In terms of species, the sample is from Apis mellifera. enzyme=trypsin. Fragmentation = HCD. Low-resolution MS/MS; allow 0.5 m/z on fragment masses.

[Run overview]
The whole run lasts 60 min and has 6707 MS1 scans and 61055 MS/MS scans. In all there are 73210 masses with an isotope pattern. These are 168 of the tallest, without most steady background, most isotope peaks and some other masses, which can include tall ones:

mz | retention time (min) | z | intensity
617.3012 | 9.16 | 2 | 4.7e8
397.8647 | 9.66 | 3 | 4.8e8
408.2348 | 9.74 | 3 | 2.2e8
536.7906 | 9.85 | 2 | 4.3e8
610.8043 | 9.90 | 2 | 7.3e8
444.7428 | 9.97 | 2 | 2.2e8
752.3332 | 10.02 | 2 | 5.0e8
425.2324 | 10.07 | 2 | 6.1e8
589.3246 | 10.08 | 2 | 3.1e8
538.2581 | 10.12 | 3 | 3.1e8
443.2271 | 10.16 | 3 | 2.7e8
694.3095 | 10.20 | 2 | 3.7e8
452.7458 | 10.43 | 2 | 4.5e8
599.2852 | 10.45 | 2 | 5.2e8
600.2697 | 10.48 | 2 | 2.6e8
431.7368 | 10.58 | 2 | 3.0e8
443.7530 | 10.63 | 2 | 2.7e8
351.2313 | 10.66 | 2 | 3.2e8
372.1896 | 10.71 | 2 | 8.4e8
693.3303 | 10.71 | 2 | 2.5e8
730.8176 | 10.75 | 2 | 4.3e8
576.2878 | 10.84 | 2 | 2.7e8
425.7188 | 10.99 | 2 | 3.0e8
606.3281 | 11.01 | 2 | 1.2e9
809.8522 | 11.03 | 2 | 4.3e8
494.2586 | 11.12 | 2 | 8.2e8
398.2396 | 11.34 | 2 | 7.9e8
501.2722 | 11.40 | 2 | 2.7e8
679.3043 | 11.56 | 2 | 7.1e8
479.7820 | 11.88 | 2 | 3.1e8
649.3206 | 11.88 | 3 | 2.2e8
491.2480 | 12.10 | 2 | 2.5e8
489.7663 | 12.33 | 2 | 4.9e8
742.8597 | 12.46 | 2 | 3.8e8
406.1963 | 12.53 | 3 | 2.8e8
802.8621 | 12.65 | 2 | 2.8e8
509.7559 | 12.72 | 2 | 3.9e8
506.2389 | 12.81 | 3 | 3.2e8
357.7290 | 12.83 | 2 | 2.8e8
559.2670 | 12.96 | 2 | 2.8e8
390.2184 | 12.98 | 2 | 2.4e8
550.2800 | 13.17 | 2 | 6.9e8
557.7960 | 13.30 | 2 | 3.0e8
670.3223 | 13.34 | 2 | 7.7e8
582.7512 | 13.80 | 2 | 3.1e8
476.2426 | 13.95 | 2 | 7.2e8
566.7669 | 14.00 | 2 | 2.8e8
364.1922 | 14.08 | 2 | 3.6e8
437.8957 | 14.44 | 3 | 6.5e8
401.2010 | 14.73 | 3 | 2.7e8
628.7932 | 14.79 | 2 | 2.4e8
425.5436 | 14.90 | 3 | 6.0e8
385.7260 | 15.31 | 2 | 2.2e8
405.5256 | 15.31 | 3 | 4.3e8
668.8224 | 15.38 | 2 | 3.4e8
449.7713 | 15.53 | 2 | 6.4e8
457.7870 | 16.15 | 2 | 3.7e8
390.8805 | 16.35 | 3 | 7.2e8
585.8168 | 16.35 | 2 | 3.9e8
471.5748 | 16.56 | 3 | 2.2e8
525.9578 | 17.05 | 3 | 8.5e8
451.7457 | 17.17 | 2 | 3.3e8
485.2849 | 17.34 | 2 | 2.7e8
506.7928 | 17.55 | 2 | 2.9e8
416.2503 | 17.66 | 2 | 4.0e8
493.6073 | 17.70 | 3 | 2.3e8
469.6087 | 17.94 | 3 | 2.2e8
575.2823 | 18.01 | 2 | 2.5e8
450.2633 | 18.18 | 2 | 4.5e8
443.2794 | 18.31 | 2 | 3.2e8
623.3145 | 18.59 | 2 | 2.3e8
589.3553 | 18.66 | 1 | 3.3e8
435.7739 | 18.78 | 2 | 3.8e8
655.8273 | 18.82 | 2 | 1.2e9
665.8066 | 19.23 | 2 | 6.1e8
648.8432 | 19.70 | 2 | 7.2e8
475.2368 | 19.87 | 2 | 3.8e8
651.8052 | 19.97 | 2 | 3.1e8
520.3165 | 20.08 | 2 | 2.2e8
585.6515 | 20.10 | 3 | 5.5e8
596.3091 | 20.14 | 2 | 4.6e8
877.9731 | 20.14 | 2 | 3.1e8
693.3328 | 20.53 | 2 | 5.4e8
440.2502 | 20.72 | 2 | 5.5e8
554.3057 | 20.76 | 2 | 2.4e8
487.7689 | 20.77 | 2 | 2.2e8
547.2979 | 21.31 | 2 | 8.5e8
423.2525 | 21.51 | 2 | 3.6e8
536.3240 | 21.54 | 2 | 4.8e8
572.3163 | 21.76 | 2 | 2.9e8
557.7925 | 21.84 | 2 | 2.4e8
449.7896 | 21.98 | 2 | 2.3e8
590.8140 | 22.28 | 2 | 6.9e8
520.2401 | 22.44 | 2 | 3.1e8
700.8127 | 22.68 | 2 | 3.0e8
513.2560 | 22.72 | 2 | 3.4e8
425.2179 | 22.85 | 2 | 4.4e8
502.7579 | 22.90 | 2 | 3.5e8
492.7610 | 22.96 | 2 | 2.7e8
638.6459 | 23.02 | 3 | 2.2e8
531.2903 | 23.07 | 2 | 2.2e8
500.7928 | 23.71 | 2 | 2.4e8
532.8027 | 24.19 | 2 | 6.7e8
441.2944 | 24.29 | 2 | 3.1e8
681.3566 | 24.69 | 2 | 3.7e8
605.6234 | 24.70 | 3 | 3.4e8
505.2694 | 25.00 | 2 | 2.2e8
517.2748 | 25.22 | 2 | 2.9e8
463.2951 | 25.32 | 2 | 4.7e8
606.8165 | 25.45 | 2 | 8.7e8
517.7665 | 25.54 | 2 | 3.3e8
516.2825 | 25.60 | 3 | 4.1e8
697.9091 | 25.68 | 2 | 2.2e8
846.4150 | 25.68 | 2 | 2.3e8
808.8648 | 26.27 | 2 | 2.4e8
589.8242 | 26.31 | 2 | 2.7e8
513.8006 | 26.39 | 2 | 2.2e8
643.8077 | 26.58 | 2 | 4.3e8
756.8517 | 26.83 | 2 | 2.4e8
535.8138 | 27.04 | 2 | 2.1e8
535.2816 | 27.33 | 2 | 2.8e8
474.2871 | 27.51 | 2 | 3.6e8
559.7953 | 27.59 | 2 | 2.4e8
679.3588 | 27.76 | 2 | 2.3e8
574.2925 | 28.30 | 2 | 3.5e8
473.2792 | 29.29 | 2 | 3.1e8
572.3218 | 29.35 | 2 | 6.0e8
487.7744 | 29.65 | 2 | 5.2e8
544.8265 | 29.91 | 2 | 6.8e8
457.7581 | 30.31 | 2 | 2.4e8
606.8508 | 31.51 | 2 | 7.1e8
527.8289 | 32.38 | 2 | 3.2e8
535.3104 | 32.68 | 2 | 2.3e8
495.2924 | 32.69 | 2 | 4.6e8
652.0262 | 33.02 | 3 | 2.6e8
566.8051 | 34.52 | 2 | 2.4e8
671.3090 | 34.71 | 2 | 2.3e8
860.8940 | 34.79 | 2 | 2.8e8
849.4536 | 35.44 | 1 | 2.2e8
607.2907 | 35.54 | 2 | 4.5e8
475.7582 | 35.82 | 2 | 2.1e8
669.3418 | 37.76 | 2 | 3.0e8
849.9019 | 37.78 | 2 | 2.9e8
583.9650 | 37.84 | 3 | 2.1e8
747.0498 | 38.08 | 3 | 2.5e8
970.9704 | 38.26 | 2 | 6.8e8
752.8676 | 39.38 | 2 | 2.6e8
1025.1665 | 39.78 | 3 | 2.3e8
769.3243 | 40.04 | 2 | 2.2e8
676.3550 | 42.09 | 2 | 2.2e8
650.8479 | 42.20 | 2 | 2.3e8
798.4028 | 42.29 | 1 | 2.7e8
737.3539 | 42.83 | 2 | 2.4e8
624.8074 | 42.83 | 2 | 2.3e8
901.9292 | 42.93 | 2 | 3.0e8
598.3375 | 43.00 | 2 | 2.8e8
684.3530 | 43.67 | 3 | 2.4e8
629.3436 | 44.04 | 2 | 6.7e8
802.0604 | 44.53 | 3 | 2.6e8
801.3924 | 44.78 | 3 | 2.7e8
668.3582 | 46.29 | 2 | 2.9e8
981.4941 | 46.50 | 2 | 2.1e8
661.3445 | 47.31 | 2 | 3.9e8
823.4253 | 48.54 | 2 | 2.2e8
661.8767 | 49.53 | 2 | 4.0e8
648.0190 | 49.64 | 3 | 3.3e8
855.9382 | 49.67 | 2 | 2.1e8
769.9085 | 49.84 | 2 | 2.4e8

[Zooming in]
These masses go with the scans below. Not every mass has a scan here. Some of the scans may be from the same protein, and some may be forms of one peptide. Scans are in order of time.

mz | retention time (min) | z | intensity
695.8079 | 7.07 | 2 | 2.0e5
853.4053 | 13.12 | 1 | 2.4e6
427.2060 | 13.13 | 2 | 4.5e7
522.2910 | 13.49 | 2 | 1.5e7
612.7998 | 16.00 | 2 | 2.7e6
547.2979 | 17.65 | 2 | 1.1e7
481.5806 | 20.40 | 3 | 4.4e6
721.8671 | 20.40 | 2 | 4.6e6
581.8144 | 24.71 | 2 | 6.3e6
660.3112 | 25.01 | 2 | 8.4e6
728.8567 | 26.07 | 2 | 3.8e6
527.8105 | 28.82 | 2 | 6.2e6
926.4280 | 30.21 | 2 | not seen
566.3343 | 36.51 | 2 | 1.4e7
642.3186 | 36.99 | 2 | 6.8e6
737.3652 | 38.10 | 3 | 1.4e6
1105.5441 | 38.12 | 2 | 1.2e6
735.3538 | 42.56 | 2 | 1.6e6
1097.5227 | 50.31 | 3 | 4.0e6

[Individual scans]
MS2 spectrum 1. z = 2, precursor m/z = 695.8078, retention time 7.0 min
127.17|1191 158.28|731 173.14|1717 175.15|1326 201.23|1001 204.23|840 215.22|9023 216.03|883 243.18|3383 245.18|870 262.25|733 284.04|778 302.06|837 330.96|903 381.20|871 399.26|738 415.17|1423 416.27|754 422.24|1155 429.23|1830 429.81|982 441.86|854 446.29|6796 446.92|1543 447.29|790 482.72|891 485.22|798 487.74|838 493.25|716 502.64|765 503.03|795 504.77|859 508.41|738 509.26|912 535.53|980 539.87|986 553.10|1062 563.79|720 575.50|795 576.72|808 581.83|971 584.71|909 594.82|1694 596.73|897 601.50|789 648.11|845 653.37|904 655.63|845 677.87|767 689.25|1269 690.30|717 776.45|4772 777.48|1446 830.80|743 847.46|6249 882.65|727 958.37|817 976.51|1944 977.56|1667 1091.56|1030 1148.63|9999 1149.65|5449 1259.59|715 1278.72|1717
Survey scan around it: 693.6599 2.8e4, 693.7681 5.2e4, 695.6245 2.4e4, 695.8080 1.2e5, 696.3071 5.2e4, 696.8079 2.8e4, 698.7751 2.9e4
Explained peaks: 175.15 y_1 +R, 262.25 y_2 +S, 446.29 y_4 +PS, 575.50 y_5 +E, 689.25 y_6 +N, 776.45 y_7 +S, 847.46 y_8 +A, 976.51 y_9 +E, 1091.56 y_10 +D, 1148.63 y_11 +G, 243.18 b_2 +IE, 415.17 b_4 +GD, 158.28 y_1-NH3, 245.18 y_2-NH3, 429.23 y_4-NH3, 1259.59 y_12-H2O, 215.22 a_2, 690.30 y_6 isotope, 777.48 y_7 isotope, 1149.65 y_11 isotope
Call: IEGDEASNEPSSR [99%]
Protein: DNA-directed RNA polymerases I, II, and III subunit RPABC3 (102655904, A0A7M7GRU2)

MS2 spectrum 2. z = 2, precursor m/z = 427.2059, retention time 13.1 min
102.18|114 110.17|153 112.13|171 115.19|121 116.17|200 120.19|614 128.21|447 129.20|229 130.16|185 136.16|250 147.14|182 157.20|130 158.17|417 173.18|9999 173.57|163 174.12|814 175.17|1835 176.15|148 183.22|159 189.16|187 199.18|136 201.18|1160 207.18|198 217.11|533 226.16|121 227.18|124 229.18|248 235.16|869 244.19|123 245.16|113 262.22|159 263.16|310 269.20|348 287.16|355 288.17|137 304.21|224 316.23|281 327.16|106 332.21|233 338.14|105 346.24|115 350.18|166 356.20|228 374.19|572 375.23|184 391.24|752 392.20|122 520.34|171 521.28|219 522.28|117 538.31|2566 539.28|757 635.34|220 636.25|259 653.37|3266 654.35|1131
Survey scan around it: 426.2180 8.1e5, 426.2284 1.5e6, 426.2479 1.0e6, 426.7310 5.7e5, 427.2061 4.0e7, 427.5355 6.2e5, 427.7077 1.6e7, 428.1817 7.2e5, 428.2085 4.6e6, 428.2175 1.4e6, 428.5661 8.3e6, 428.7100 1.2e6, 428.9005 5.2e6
Explained peaks: 175.17 y_1 +R, 304.21 y_2 +E, 391.24 y_3 +S, 538.31 y_4 +F, 653.37 y_5 +D, 201.18 b_2 +SL, 316.23 b_3 +D, 158.17 y_1-NH3, 287.16 y_2-NH3, 374.19 y_3-NH3, 521.28 y_4-NH3, 635.34 y_5-H2O, 636.25 y_5-NH3, 173.18 a_2, 120.19 Imm-F, 375.23 y_3-NH3 isotope, 392.20 y_3 isotope, 539.28 y_4 isotope, 654.35 y_5 isotope
Call: SLDFSER [98%]
Protein: Large ribosomal subunit protein uL2 (410188, A0A7M7R4I4)

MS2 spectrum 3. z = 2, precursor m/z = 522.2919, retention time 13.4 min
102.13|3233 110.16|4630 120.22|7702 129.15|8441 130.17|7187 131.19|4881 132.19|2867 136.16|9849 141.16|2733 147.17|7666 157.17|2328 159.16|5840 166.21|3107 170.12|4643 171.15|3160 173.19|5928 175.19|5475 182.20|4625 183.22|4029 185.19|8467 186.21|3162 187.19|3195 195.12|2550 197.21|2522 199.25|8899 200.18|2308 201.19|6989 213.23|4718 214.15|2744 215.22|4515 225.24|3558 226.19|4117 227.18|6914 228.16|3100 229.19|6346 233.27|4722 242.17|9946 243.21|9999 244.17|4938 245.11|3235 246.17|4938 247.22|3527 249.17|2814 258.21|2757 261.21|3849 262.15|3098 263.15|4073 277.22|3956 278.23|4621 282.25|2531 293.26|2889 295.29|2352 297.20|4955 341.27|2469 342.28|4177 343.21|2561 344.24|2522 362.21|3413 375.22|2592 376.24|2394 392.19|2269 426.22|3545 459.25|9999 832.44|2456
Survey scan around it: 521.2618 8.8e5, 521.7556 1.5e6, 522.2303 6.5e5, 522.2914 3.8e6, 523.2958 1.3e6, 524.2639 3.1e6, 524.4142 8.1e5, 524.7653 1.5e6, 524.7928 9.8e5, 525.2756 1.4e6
Explained peaks: none made
Call: not identified

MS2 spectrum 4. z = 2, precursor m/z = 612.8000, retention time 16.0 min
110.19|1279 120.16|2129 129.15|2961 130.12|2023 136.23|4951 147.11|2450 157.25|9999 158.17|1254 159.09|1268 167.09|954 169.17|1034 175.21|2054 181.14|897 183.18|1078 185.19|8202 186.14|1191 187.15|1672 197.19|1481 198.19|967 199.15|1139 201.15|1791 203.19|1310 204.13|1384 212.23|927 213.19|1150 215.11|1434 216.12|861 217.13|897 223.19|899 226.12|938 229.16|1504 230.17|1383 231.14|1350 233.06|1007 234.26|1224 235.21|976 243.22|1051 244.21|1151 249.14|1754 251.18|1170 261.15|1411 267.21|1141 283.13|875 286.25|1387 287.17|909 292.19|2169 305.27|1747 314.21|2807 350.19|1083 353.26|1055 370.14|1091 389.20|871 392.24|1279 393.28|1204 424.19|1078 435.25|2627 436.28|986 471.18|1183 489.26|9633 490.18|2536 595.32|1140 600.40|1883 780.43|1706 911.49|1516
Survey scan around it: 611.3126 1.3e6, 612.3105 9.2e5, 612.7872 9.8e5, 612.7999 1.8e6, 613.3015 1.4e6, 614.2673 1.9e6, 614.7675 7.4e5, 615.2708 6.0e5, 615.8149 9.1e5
Explained peaks: 147.11 y_1 +K, 204.13 y_2 +G, 305.27 y_3 +T, 392.24 y_4 +S, 489.26 y_5 +P, 780.43 y_7 +YQ, 911.49 y_8 +M, 185.19 b_2 +AL, 314.21 b_3 +E, 129.15 y_1-H2O, 187.15 y_2-NH3, 167.09 b_2-H2O, 157.25 a_2, 286.25 a_3, 136.23 Imm-Y, 490.18 y_5 isotope
Call: ALEMYQPSTGK [99%]
Protein: Dipeptidyl peptidase 3 (412232, A0A7M7TFB4)

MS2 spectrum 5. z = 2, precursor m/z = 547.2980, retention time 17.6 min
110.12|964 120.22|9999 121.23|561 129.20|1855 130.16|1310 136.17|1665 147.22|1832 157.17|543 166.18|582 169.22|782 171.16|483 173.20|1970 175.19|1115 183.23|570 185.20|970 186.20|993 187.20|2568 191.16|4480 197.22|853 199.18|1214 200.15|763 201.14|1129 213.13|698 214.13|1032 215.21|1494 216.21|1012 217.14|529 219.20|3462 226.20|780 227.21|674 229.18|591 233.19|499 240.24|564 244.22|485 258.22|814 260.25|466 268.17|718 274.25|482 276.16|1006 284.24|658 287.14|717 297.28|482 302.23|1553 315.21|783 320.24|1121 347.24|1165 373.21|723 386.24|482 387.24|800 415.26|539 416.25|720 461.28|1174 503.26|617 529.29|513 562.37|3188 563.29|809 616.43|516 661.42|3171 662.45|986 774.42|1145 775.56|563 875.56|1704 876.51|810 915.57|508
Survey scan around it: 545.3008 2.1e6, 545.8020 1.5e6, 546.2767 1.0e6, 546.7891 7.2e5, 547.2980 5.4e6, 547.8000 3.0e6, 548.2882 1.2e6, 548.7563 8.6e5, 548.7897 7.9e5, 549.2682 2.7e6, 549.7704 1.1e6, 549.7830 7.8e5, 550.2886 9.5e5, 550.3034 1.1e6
Explained peaks: 147.22 y_1 +K, 276.16 y_2 +E, 347.24 y_3 +A, 461.28 y_4 +N, 562.37 y_5 +T, 661.42 y_6 +V, 774.42 y_7 +L, 875.56 y_8 +T, 219.20 b_2 +FA, 320.24 b_3 +T, 129.20 y_1-H2O, 258.22 y_2-H2O, 201.14 b_2-H2O, 302.23 b_3-H2O, 415.26 b_4-H2O, 416.25 b_4-NH3, 191.16 a_2, 563.29 y_5 isotope, 662.45 y_6 isotope, 775.56 y_7 isotope, 876.51 y_8 isotope
Call: FATLVTNAEK [99%]
Protein: Dipeptidyl peptidase 3 (412232, A0A7M7TFB4)

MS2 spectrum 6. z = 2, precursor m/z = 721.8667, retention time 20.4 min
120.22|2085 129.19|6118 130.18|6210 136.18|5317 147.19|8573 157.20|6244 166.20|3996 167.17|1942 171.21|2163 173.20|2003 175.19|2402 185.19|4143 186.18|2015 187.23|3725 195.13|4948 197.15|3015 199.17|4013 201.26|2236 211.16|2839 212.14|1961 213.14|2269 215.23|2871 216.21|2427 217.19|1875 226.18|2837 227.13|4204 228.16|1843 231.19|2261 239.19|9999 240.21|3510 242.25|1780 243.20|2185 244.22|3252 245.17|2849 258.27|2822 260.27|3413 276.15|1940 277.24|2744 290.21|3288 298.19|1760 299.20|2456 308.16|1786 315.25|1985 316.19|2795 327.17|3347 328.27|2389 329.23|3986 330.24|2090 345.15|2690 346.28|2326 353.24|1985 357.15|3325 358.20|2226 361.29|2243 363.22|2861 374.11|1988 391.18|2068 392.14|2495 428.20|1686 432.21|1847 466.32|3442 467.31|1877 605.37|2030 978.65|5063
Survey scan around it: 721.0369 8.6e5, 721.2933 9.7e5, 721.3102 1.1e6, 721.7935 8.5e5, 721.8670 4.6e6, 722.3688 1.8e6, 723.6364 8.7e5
Explained peaks: 147.19 y_1 +K, 260.27 y_2 +L, 361.29 y_3 +T, 239.19 b_2 +HT, 466.32 b_4 +LN, 129.19 y_1-H2O, 242.25 y_2-H2O, 243.20 y_2-NH3, 211.16 a_2, 120.22 Imm-F
Call: HTLNPEFNETLK [99%]
Protein: Uncharacterized protein LOC408337 isoform X1 (LOC408337, A0A7M7MQ13)

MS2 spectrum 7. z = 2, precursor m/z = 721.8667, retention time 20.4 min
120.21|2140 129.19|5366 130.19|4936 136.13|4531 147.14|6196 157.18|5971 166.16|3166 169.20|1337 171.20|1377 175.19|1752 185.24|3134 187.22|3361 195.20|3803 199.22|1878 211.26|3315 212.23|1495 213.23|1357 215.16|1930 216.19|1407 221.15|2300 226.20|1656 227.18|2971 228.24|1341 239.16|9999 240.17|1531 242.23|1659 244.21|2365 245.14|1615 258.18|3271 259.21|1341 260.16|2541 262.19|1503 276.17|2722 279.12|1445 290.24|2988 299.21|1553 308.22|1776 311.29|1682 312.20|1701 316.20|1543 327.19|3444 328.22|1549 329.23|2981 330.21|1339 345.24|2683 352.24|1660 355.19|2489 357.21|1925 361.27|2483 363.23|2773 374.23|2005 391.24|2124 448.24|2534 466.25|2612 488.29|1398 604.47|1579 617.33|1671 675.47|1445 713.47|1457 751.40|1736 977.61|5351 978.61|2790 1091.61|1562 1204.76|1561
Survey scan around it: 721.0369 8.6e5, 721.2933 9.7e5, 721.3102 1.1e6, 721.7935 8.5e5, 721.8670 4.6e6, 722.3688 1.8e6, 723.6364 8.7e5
The same precursor as scan 6 and at about the same time. Recurring here: that scan's b_2, b_4, y_1, y_2 and y_3.
Explained peaks: 147.14 y_1 +K, 260.16 y_2 +L, 361.27 y_3 +T, 604.47 y_5 +NE, 751.40 y_6 +F, 977.61 y_8 +PE, 1091.61 y_9 +N, 1204.76 y_10 +L, 239.16 b_2 +HT, 352.24 b_3 +L, 466.25 b_4 +N, 129.19 y_1-H2O, 242.23 y_2-H2O, 221.15 b_2-H2O, 448.24 b_4-H2O, 211.26 a_2, 120.21 Imm-F, 978.61 y_8 isotope
Call: HTLNPEFNETLK [99%]
Protein: Uncharacterized protein LOC408337 isoform X1 (LOC408337, A0A7M7MQ13)

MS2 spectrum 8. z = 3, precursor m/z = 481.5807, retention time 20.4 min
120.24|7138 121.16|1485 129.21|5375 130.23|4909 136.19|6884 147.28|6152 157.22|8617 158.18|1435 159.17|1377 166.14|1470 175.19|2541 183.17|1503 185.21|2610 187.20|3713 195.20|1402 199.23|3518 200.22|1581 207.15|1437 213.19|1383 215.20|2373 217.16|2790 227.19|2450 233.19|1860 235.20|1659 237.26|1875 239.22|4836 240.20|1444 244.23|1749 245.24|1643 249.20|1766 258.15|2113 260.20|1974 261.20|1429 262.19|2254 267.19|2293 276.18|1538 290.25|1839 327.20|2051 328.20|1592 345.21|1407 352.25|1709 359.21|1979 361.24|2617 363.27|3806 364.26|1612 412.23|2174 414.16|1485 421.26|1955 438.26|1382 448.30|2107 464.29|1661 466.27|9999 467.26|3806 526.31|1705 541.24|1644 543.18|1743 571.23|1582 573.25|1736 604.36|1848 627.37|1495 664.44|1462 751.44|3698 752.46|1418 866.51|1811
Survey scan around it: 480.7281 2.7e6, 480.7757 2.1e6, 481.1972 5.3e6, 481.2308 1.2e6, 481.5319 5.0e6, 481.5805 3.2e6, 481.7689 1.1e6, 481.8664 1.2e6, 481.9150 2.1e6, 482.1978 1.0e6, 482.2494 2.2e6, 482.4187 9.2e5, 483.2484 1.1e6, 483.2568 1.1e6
Same neutral mass as scan 6, at another charge and at about the same time. Recurring here: scan 6's b_2, b_4, y_1, y_2 and y_3.
Explained peaks: 147.28 y_1 +K, 260.20 y_2 +L, 361.24 y_3 +T, 604.36 y_5 +NE, 751.44 y_6 +F, 239.22 b_2 +HT, 352.25 b_3 +L, 466.27 b_4 +N, 129.21 y_1-H2O, 448.30 b_4-H2O, 438.26 a_4, 467.26 b_4 isotope, 752.46 y_6 isotope
Call: HTLNPEFNETLK [99%]
Protein: Uncharacterized protein LOC408337 isoform X1 (LOC408337, A0A7M7MQ13)

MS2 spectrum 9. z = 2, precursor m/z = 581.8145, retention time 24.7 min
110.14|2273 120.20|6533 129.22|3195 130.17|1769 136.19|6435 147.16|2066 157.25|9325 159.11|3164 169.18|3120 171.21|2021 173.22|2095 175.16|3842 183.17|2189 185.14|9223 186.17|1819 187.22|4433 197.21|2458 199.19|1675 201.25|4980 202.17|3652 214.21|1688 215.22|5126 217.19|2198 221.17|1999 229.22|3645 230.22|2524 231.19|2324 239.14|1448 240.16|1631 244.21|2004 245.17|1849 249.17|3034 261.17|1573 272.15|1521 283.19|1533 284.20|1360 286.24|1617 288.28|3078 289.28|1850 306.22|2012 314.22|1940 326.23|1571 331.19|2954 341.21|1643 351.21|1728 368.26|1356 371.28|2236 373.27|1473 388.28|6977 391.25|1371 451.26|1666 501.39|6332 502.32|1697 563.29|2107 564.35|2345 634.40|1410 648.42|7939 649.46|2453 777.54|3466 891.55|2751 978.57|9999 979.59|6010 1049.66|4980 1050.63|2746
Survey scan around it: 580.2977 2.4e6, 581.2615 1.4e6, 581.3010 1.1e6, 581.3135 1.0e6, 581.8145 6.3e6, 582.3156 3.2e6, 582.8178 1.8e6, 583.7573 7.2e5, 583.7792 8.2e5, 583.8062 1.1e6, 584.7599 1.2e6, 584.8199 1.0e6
Explained peaks: 175.16 y_1 +R, 331.19 y_3 +GV, 388.28 y_4 +G, 501.39 y_5 +L, 648.42 y_6 +F, 777.54 y_7 +E, 891.55 y_8 +N, 978.57 y_9 +S, 1049.66 y_10 +A, 185.14 b_2 +IA, 272.15 b_3 +S, 314.22 y_3-NH3, 371.28 y_4-NH3, 368.26 b_4-H2O, 244.21 a_3, 634.40 a_6, 157.25 a_2 or y_1-H2O, 120.20 Imm-F, 502.32 y_5 isotope, 649.46 y_6 isotope, 979.59 y_9 isotope, 1050.63 y_10 isotope
Call: IASNEFLGGVR [99%]
Protein: Uncharacterized protein LOC408337 isoform X1 (LOC408337, A0A7M7MQ13)

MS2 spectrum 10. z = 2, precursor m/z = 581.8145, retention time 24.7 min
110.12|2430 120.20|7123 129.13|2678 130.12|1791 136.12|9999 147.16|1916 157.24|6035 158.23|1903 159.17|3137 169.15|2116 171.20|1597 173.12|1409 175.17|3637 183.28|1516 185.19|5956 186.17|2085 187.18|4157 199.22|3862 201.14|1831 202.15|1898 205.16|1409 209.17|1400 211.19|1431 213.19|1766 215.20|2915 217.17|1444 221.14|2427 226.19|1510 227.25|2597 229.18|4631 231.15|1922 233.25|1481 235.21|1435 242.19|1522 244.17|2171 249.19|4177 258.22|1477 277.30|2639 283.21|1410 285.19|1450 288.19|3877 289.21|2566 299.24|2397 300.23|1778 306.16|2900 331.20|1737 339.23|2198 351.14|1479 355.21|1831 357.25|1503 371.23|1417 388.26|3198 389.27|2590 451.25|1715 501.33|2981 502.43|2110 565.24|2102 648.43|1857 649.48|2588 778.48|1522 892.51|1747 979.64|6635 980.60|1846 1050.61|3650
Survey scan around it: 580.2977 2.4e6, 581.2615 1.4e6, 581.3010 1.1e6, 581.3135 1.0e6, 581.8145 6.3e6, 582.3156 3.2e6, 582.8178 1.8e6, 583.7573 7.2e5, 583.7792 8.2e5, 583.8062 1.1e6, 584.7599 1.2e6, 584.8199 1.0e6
Same precursor as scan 9 and at about the same time. Shared peaks include scan 9's b_2, y_1, y_3, y_4, y_5 and y_6.
Explained peaks: 175.17 y_1 +R, 331.20 y_3 +GV, 388.26 y_4 +G, 501.33 y_5 +L, 648.43 y_6 +F, 185.19 b_2 +IA, 371.23 y_4-NH3, 244.17 a_3, 157.24 a_2 or y_1-H2O, 120.20 Imm-F
Call: IASNEFLGGVR [99%]
Protein: Uncharacterized protein LOC408337 isoform X1 (LOC408337, A0A7M7MQ13)

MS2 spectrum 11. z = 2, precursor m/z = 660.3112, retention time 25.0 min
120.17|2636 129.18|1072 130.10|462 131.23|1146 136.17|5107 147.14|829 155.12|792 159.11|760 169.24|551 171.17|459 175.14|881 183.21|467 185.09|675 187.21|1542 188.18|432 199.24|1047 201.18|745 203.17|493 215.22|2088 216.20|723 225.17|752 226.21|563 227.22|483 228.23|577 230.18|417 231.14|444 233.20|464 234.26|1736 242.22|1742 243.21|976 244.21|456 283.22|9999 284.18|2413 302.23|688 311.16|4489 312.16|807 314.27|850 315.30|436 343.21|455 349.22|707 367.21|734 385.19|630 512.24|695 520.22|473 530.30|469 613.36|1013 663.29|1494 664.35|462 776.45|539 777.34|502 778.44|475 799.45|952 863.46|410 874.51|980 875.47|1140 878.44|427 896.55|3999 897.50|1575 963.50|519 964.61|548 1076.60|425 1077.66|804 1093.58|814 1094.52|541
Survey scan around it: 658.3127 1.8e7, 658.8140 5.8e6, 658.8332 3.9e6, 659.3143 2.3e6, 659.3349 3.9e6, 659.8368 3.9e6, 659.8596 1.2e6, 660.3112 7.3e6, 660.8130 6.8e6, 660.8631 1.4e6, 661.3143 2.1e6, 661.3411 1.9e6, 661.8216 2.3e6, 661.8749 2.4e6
Explained peaks: 147.14 y_1 +K, 234.26 y_2 +S, 349.22 y_3 +D, 512.24 y_4 +Y, 613.36 y_5 +T, 799.45 y_7 +GE, 896.55 y_8 +P, 311.16 b_2 +YF, 129.18 y_1-H2O, 878.44 y_8-H2O, 283.22 a_2, 120.17 Imm-F, 897.50 y_8 isotope
Call: YFLPGETYDSK [99%]
Protein: Dipeptidyl peptidase 3 (412232, A0A7M7TFB4)

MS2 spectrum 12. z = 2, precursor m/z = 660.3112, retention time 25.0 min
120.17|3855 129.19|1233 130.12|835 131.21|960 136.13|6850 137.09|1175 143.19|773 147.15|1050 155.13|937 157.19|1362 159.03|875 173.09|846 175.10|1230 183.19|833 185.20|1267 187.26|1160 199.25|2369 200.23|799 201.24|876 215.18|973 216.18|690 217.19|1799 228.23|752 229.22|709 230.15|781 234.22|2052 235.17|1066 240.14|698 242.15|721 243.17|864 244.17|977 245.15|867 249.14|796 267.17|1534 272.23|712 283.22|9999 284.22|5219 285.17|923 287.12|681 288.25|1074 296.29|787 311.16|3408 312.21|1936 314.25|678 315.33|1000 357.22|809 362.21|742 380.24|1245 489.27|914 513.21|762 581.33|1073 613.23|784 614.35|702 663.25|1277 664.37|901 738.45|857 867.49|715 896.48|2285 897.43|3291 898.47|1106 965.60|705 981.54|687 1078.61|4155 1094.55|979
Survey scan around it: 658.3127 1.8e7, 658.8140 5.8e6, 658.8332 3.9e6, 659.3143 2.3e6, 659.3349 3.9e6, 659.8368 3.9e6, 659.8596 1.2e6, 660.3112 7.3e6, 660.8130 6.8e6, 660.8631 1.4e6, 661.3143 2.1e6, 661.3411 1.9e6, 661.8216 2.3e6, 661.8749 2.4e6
Same precursor as scan 11 and at about the same time. The peaks in common include scan 11's b_2, y_1, y_2, y_5 and y_8.
Explained peaks: 147.15 y_1 +K, 234.22 y_2 +S, 613.23 y_5 +TYD, 896.48 y_8 +PGE, 311.16 b_2 +YF, 129.19 y_1-H2O, 217.19 y_2-NH3, 283.22 a_2, 120.17 Imm-F
Call: YFLPGETYDSK [99%]
Protein: Dipeptidyl peptidase 3 (412232, A0A7M7TFB4)

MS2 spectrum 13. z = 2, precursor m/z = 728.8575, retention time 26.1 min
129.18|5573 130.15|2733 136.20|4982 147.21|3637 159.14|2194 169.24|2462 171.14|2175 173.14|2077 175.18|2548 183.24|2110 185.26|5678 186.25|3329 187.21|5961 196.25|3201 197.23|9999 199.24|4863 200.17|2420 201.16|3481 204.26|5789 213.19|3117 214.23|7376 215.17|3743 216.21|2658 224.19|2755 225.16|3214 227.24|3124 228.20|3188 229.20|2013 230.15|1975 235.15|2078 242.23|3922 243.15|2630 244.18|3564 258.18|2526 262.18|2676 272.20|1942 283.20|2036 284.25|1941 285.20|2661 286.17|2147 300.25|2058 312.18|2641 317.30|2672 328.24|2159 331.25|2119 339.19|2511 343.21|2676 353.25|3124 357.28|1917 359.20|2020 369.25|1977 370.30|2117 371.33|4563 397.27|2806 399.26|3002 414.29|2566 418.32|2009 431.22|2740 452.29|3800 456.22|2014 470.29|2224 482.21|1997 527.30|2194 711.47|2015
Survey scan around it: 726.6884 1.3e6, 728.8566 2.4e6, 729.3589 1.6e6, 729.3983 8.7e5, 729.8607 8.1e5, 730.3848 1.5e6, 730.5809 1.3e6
Explained peaks: 147.21 y_1 +K, 204.26 y_2 +G, 317.30 y_3 +I, 431.22 y_4 +N, 242.23 b_2 +QL, 371.33 b_3 +E, 129.18 y_1-H2O, 300.25 y_3-NH3, 414.29 y_4-NH3, 224.19 b_2-H2O, 225.16 b_2-NH3, 353.25 b_3-H2O, 214.23 a_2, 343.21 a_3, 136.20 Imm-Y
Call: QLESGSYNFNIGK [99%]
Protein: Dipeptidyl peptidase 3 (412232, A0A7M7TFB4)

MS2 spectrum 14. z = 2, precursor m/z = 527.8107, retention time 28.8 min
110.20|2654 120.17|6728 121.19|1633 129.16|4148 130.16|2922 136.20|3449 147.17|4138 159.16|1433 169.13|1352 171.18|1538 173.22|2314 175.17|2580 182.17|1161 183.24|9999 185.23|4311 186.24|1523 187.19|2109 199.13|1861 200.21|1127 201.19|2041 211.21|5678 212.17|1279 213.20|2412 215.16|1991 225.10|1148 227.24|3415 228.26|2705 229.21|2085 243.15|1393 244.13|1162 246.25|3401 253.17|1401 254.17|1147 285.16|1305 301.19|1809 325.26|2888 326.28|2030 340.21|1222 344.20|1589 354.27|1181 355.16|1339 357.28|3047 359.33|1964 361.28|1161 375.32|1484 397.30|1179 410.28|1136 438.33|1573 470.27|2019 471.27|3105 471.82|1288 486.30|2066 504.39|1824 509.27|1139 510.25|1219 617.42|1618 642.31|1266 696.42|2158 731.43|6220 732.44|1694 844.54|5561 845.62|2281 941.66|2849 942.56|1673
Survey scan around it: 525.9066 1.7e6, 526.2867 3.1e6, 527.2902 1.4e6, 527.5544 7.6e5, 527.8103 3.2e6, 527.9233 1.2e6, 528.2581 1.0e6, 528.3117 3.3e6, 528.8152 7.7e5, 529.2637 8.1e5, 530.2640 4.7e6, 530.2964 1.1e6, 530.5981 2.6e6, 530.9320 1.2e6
Explained peaks: 147.17 y_1 +K, 246.25 y_2 +V, 375.32 y_3 +E, 504.39 y_4 +E, 617.42 y_5 +L, 731.43 y_6 +N, 844.54 y_7 +L, 941.66 y_8 +P, 471.27 y_8 2+, 211.21 b_2 +IP, 438.33 b_4 +LN, 129.16 y_1-H2O, 486.30 y_4-H2O, 183.24 a_2, 357.28 y_3-H2O or y_6-H2O 2+, 732.44 y_6 isotope, 845.62 y_7 isotope, 942.56 y_8 isotope
Call: IPLNLEEVK [99%]
Protein: Large ribosomal subunit protein mL38 (410727, A0A7M7LSP1)

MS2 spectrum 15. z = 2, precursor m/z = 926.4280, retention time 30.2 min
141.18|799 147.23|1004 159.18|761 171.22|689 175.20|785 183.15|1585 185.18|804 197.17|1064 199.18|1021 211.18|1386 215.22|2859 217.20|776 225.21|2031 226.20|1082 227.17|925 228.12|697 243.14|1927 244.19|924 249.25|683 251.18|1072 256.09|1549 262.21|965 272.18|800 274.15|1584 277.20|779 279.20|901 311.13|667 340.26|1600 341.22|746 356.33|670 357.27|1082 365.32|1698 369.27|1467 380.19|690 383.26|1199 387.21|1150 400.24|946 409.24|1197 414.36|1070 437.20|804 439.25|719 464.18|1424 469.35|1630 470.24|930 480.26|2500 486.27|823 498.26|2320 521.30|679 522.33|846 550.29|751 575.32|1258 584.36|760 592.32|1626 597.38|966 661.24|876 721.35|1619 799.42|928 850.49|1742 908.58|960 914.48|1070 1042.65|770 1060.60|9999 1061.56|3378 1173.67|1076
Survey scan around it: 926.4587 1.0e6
Explained peaks: 147.23 y_1 +K, 262.21 y_2 +D, 464.18 y_4 +SD, 592.32 y_5 +Q, 721.35 y_6 +E, 850.49 y_7 +E, 1060.60 y_9 +PI, 1173.67 y_10 +I, 243.14 b_2 +EL, 575.32 y_5-NH3, 1042.65 y_9-H2O, 225.21 b_2-H2O, 383.26 b_4-H2O, 498.26 b_5-H2O, 661.24 b_6-H2O, 215.22 a_2, 272.18 a_3, 1061.56 y_9 isotope
Call: ELGTDYIPIEEQSDDK [99%]
Protein: PAX3- and PAX7-binding protein 1 (LOC100579003, A0A7M7GDW6)

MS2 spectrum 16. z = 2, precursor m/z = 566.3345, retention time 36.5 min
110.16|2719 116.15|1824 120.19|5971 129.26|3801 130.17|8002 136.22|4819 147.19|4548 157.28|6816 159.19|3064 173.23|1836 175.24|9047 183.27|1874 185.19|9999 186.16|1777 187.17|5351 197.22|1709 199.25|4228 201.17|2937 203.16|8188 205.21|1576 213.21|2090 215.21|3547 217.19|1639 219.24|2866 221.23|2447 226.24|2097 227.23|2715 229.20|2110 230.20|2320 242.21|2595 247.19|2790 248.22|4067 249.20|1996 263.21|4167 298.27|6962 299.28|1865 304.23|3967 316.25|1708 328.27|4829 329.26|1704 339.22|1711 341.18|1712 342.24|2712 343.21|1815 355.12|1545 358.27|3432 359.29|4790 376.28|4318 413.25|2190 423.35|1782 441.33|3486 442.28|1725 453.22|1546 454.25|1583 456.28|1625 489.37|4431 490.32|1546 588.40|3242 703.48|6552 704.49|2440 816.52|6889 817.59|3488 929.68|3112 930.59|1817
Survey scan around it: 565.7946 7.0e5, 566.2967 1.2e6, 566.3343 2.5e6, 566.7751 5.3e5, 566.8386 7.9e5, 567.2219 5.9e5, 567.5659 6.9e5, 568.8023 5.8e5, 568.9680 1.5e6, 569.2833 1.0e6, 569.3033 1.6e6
Explained peaks: 147.19 y_1 +K, 248.22 y_2 +T, 376.28 y_3 +Q, 489.37 y_4 +I, 588.40 y_5 +V, 703.48 y_6 +D, 816.52 y_7 +L, 929.68 y_8 +I, 203.16 b_2 +TT, 316.25 b_3 +I, 230.20 y_2-H2O, 185.19 b_2-H2O, 298.27 b_3-H2O, 175.24 a_2, 490.32 y_4 isotope, 704.49 y_6 isotope, 817.59 y_7 isotope, 930.59 y_8 isotope
Call: TTILDVIQTK [99%]
Protein: Nicalin (LOC411266, A0A7M7R4Z1)

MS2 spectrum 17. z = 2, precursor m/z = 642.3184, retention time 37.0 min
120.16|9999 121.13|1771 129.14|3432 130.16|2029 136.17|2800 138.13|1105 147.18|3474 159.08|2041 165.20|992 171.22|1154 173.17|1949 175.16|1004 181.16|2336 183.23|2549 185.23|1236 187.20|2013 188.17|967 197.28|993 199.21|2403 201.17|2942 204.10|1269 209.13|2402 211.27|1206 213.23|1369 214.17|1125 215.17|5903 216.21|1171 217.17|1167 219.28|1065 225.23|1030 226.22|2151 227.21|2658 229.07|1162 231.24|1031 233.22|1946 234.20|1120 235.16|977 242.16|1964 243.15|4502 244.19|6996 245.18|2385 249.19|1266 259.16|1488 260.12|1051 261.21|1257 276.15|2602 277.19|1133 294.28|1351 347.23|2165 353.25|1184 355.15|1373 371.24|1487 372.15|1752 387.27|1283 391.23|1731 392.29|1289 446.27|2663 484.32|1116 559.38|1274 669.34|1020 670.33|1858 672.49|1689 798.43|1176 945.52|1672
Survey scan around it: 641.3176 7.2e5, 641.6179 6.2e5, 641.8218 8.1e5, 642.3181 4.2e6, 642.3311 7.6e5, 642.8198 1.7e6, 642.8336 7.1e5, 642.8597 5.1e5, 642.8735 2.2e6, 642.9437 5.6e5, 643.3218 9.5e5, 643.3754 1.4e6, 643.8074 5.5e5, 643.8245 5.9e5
Explained peaks: 147.18 y_1 +K, 244.19 y_2 +P, 391.23 y_3 +F, 669.34 y_5 +YD, 227.21 b_2 +EP, 129.14 y_1-H2O, 226.22 y_2-H2O, 209.13 b_2-H2O, 199.21 a_2, 120.16 Imm-F, 136.17 Imm-Y
Call: EPIFQYDFPK [70%]
Protein: Large ribosomal subunit protein mL38 (410727, A0A7M7LSP1), if the peptide is right

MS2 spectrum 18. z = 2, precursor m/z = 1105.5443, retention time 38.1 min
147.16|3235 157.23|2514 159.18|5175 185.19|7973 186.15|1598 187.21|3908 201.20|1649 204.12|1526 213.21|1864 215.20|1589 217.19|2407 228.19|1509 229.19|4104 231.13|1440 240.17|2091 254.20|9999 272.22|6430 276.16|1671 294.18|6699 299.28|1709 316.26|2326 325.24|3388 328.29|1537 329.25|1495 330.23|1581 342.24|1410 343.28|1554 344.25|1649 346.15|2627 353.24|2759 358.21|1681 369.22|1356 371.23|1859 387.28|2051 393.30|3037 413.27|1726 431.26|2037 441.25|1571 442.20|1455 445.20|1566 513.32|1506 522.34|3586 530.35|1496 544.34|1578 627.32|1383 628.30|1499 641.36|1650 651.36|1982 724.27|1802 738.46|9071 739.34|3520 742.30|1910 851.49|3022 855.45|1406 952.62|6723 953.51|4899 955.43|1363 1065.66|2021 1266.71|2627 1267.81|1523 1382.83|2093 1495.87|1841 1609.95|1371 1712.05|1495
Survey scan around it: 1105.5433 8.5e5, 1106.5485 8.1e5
Explained peaks: 147.16 y_1 +K, 294.18 y_2 +F, 393.30 y_3 +V, 522.34 y_4 +E, 651.36 y_5 +E, 738.46 y_6 +S, 851.49 y_7 +L, 952.62 y_8 +T, 1065.66 y_9 +I, 1266.71 y_11 +SN, 1495.87 y_13 +ND, 1609.95 y_14 +N, 185.19 b_2 +LA, 272.22 b_3 +S, 371.23 b_4 +V, 276.16 y_2-H2O, 254.20 b_3-H2O, 353.24 b_4-H2O, 157.23 a_2, 343.28 a_4, 739.34 y_6 isotope, 953.51 y_8 isotope, 1267.81 y_11 isotope
Call: LASVETNNDSNITLSEEVFK [99%]
Protein: Dipeptidyl peptidase 3 (412232, A0A7M7TFB4)

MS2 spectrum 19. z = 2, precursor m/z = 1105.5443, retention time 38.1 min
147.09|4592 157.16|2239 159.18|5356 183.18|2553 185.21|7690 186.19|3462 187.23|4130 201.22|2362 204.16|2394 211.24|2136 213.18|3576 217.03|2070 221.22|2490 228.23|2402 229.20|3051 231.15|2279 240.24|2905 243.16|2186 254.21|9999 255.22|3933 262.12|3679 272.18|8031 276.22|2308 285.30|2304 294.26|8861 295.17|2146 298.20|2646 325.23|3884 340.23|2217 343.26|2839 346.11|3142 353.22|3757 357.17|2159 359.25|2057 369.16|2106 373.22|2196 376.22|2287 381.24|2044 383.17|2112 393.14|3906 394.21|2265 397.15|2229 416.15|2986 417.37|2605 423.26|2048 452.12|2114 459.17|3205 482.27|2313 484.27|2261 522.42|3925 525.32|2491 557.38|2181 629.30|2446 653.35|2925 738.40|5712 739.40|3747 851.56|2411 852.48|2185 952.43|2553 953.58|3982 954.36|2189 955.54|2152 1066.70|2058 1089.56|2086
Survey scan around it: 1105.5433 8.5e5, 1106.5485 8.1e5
The same precursor as scan 18 and at about the same time. The peaks in common include that scan's b_3, y_1, y_2, y_3, y_4, y_6, y_7 and y_8.
Explained peaks: 147.09 y_1 +K, 294.26 y_2 +F, 393.14 y_3 +V, 522.42 y_4 +E, 738.40 y_6 +SE, 851.56 y_7 +L, 952.43 y_8 +T, 185.21 b_2 +LA, 272.18 b_3 +S, 276.22 y_2-H2O, 376.22 y_3-NH3, 254.21 b_3-H2O, 353.22 b_4-H2O, 482.27 b_5-H2O, 157.16 a_2, 343.26 a_4
Call: LASVETNNDSNITLSEEVFK [90%]
Protein: Dipeptidyl peptidase 3 (412232, A0A7M7TFB4)

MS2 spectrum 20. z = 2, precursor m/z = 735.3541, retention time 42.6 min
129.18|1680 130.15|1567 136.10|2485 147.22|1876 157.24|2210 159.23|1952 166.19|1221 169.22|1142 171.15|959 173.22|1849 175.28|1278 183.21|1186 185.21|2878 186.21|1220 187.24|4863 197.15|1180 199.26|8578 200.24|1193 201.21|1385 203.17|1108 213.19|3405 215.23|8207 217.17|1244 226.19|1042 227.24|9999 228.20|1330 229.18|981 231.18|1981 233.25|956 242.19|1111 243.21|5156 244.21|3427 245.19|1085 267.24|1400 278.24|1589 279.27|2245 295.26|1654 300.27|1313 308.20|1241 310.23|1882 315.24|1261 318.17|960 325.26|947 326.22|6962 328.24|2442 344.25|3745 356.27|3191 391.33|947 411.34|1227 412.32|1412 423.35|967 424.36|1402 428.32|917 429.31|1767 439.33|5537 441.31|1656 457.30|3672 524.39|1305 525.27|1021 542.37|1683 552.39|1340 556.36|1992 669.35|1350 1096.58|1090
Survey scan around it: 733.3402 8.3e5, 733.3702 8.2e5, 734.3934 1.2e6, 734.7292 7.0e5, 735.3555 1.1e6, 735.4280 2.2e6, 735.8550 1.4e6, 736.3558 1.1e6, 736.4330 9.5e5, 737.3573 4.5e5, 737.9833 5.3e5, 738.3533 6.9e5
Explained peaks: 147.22 y_1 +K, 278.24 y_2 +M, 441.31 y_3 +Y, 556.36 y_4 +D, 669.35 y_5 +I, 1096.58 y_9, 243.21 b_2 +LE, 129.18 y_1-H2O, 423.35 y_3-H2O, 424.36 y_3-NH3, 356.27 b_3-H2O, 542.37 b_5-H2O, 215.23 a_2, 136.10 Imm-Y
Call: LEMGEQIIDYMK [99%]
Protein: Large ribosomal subunit protein mL38 (410727, A0A7M7LSP1)

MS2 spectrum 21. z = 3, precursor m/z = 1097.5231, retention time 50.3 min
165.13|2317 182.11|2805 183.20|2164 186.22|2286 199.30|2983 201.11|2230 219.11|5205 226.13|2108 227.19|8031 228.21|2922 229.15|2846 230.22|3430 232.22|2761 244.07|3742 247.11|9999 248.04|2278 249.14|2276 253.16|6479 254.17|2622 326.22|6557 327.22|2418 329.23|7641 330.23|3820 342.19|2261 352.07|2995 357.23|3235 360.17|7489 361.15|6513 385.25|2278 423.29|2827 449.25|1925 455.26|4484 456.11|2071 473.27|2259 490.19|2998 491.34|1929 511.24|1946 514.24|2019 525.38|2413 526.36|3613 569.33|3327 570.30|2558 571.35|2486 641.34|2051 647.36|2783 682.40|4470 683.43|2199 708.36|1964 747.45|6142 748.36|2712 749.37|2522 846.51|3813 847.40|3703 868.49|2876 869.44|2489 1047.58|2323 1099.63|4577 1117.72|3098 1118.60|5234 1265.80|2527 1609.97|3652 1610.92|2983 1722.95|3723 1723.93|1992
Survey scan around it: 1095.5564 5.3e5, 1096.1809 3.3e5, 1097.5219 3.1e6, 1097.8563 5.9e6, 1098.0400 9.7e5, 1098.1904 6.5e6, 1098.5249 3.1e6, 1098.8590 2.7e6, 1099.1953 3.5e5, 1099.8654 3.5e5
Explained peaks: none made
Call: no peptide assigned

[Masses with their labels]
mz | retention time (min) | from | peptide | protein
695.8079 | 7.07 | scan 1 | IEGDEASNEPSSR | DNA-directed RNA polymerases I, II, and III subunit RPABC3 (A0A7M7GRU2)
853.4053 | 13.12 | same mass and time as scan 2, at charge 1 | SLDFSER | Large ribosomal subunit protein uL2 (A0A7M7R4I4)
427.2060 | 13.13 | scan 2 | SLDFSER | Large ribosomal subunit protein uL2 (A0A7M7R4I4)
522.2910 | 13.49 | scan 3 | unknown | -
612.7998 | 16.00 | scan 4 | ALEMYQPSTGK | Dipeptidyl peptidase 3 (A0A7M7TFB4)
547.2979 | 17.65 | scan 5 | FATLVTNAEK | Dipeptidyl peptidase 3 (A0A7M7TFB4)
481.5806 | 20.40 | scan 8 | HTLNPEFNETLK | Uncharacterized protein LOC408337 isoform X1 (A0A7M7MQ13)
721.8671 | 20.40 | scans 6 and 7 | HTLNPEFNETLK | Uncharacterized protein LOC408337 isoform X1 (A0A7M7MQ13)
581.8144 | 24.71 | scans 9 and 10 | IASNEFLGGVR | Uncharacterized protein LOC408337 isoform X1 (A0A7M7MQ13)
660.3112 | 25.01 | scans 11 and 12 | YFLPGETYDSK | Dipeptidyl peptidase 3 (A0A7M7TFB4)
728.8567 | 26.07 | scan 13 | QLESGSYNFNIGK | Dipeptidyl peptidase 3 (A0A7M7TFB4)
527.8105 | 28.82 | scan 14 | IPLNLEEVK | Large ribosomal subunit protein mL38 (A0A7M7LSP1)
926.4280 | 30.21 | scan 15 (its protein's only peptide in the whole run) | ELGTDYIPIEEQSDDK | PAX3- and PAX7-binding protein 1 (A0A7M7GDW6) (rests on one peptide)
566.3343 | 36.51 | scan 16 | TTILDVIQTK | Nicalin (A0A7M7R4Z1)
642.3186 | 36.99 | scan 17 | EPIFQYDFPK (uncertain) | Large ribosomal subunit protein mL38 (A0A7M7LSP1), if the peptide is right
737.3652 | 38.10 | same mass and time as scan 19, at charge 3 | LASVETNNDSNITLSEEVFK | Dipeptidyl peptidase 3 (A0A7M7TFB4)
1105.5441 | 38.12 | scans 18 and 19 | LASVETNNDSNITLSEEVFK | Dipeptidyl peptidase 3 (A0A7M7TFB4)
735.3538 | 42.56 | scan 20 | LEMGEQIIDYMK | Large ribosomal subunit protein mL38 (A0A7M7LSP1)
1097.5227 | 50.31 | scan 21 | unknown | -

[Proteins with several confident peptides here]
- Scans 4, 5, 11, 12, 13, 18 and 19: 5 peptides of Dipeptidyl peptidase 3 (412232, A0A7M7TFB4). These scans cover residues 285-304, 407-416, 525-537, 550-560 and 616-626 of its 790 residues.
- Scans 6, 7, 8, 9 and 10: 2 peptides of Uncharacterized protein LOC408337 isoform X1 (LOC408337, A0A7M7MQ13). These scans cover residues 3037-3048 and 3235-3245 of its 3301 residues.
- Scans 14 and 20: 2 peptides of Large ribosomal subunit protein mL38 (410727, A0A7M7LSP1). These scans cover residues 95-103 and 212-223 of its 398 residues. Scan 17 may belong here too.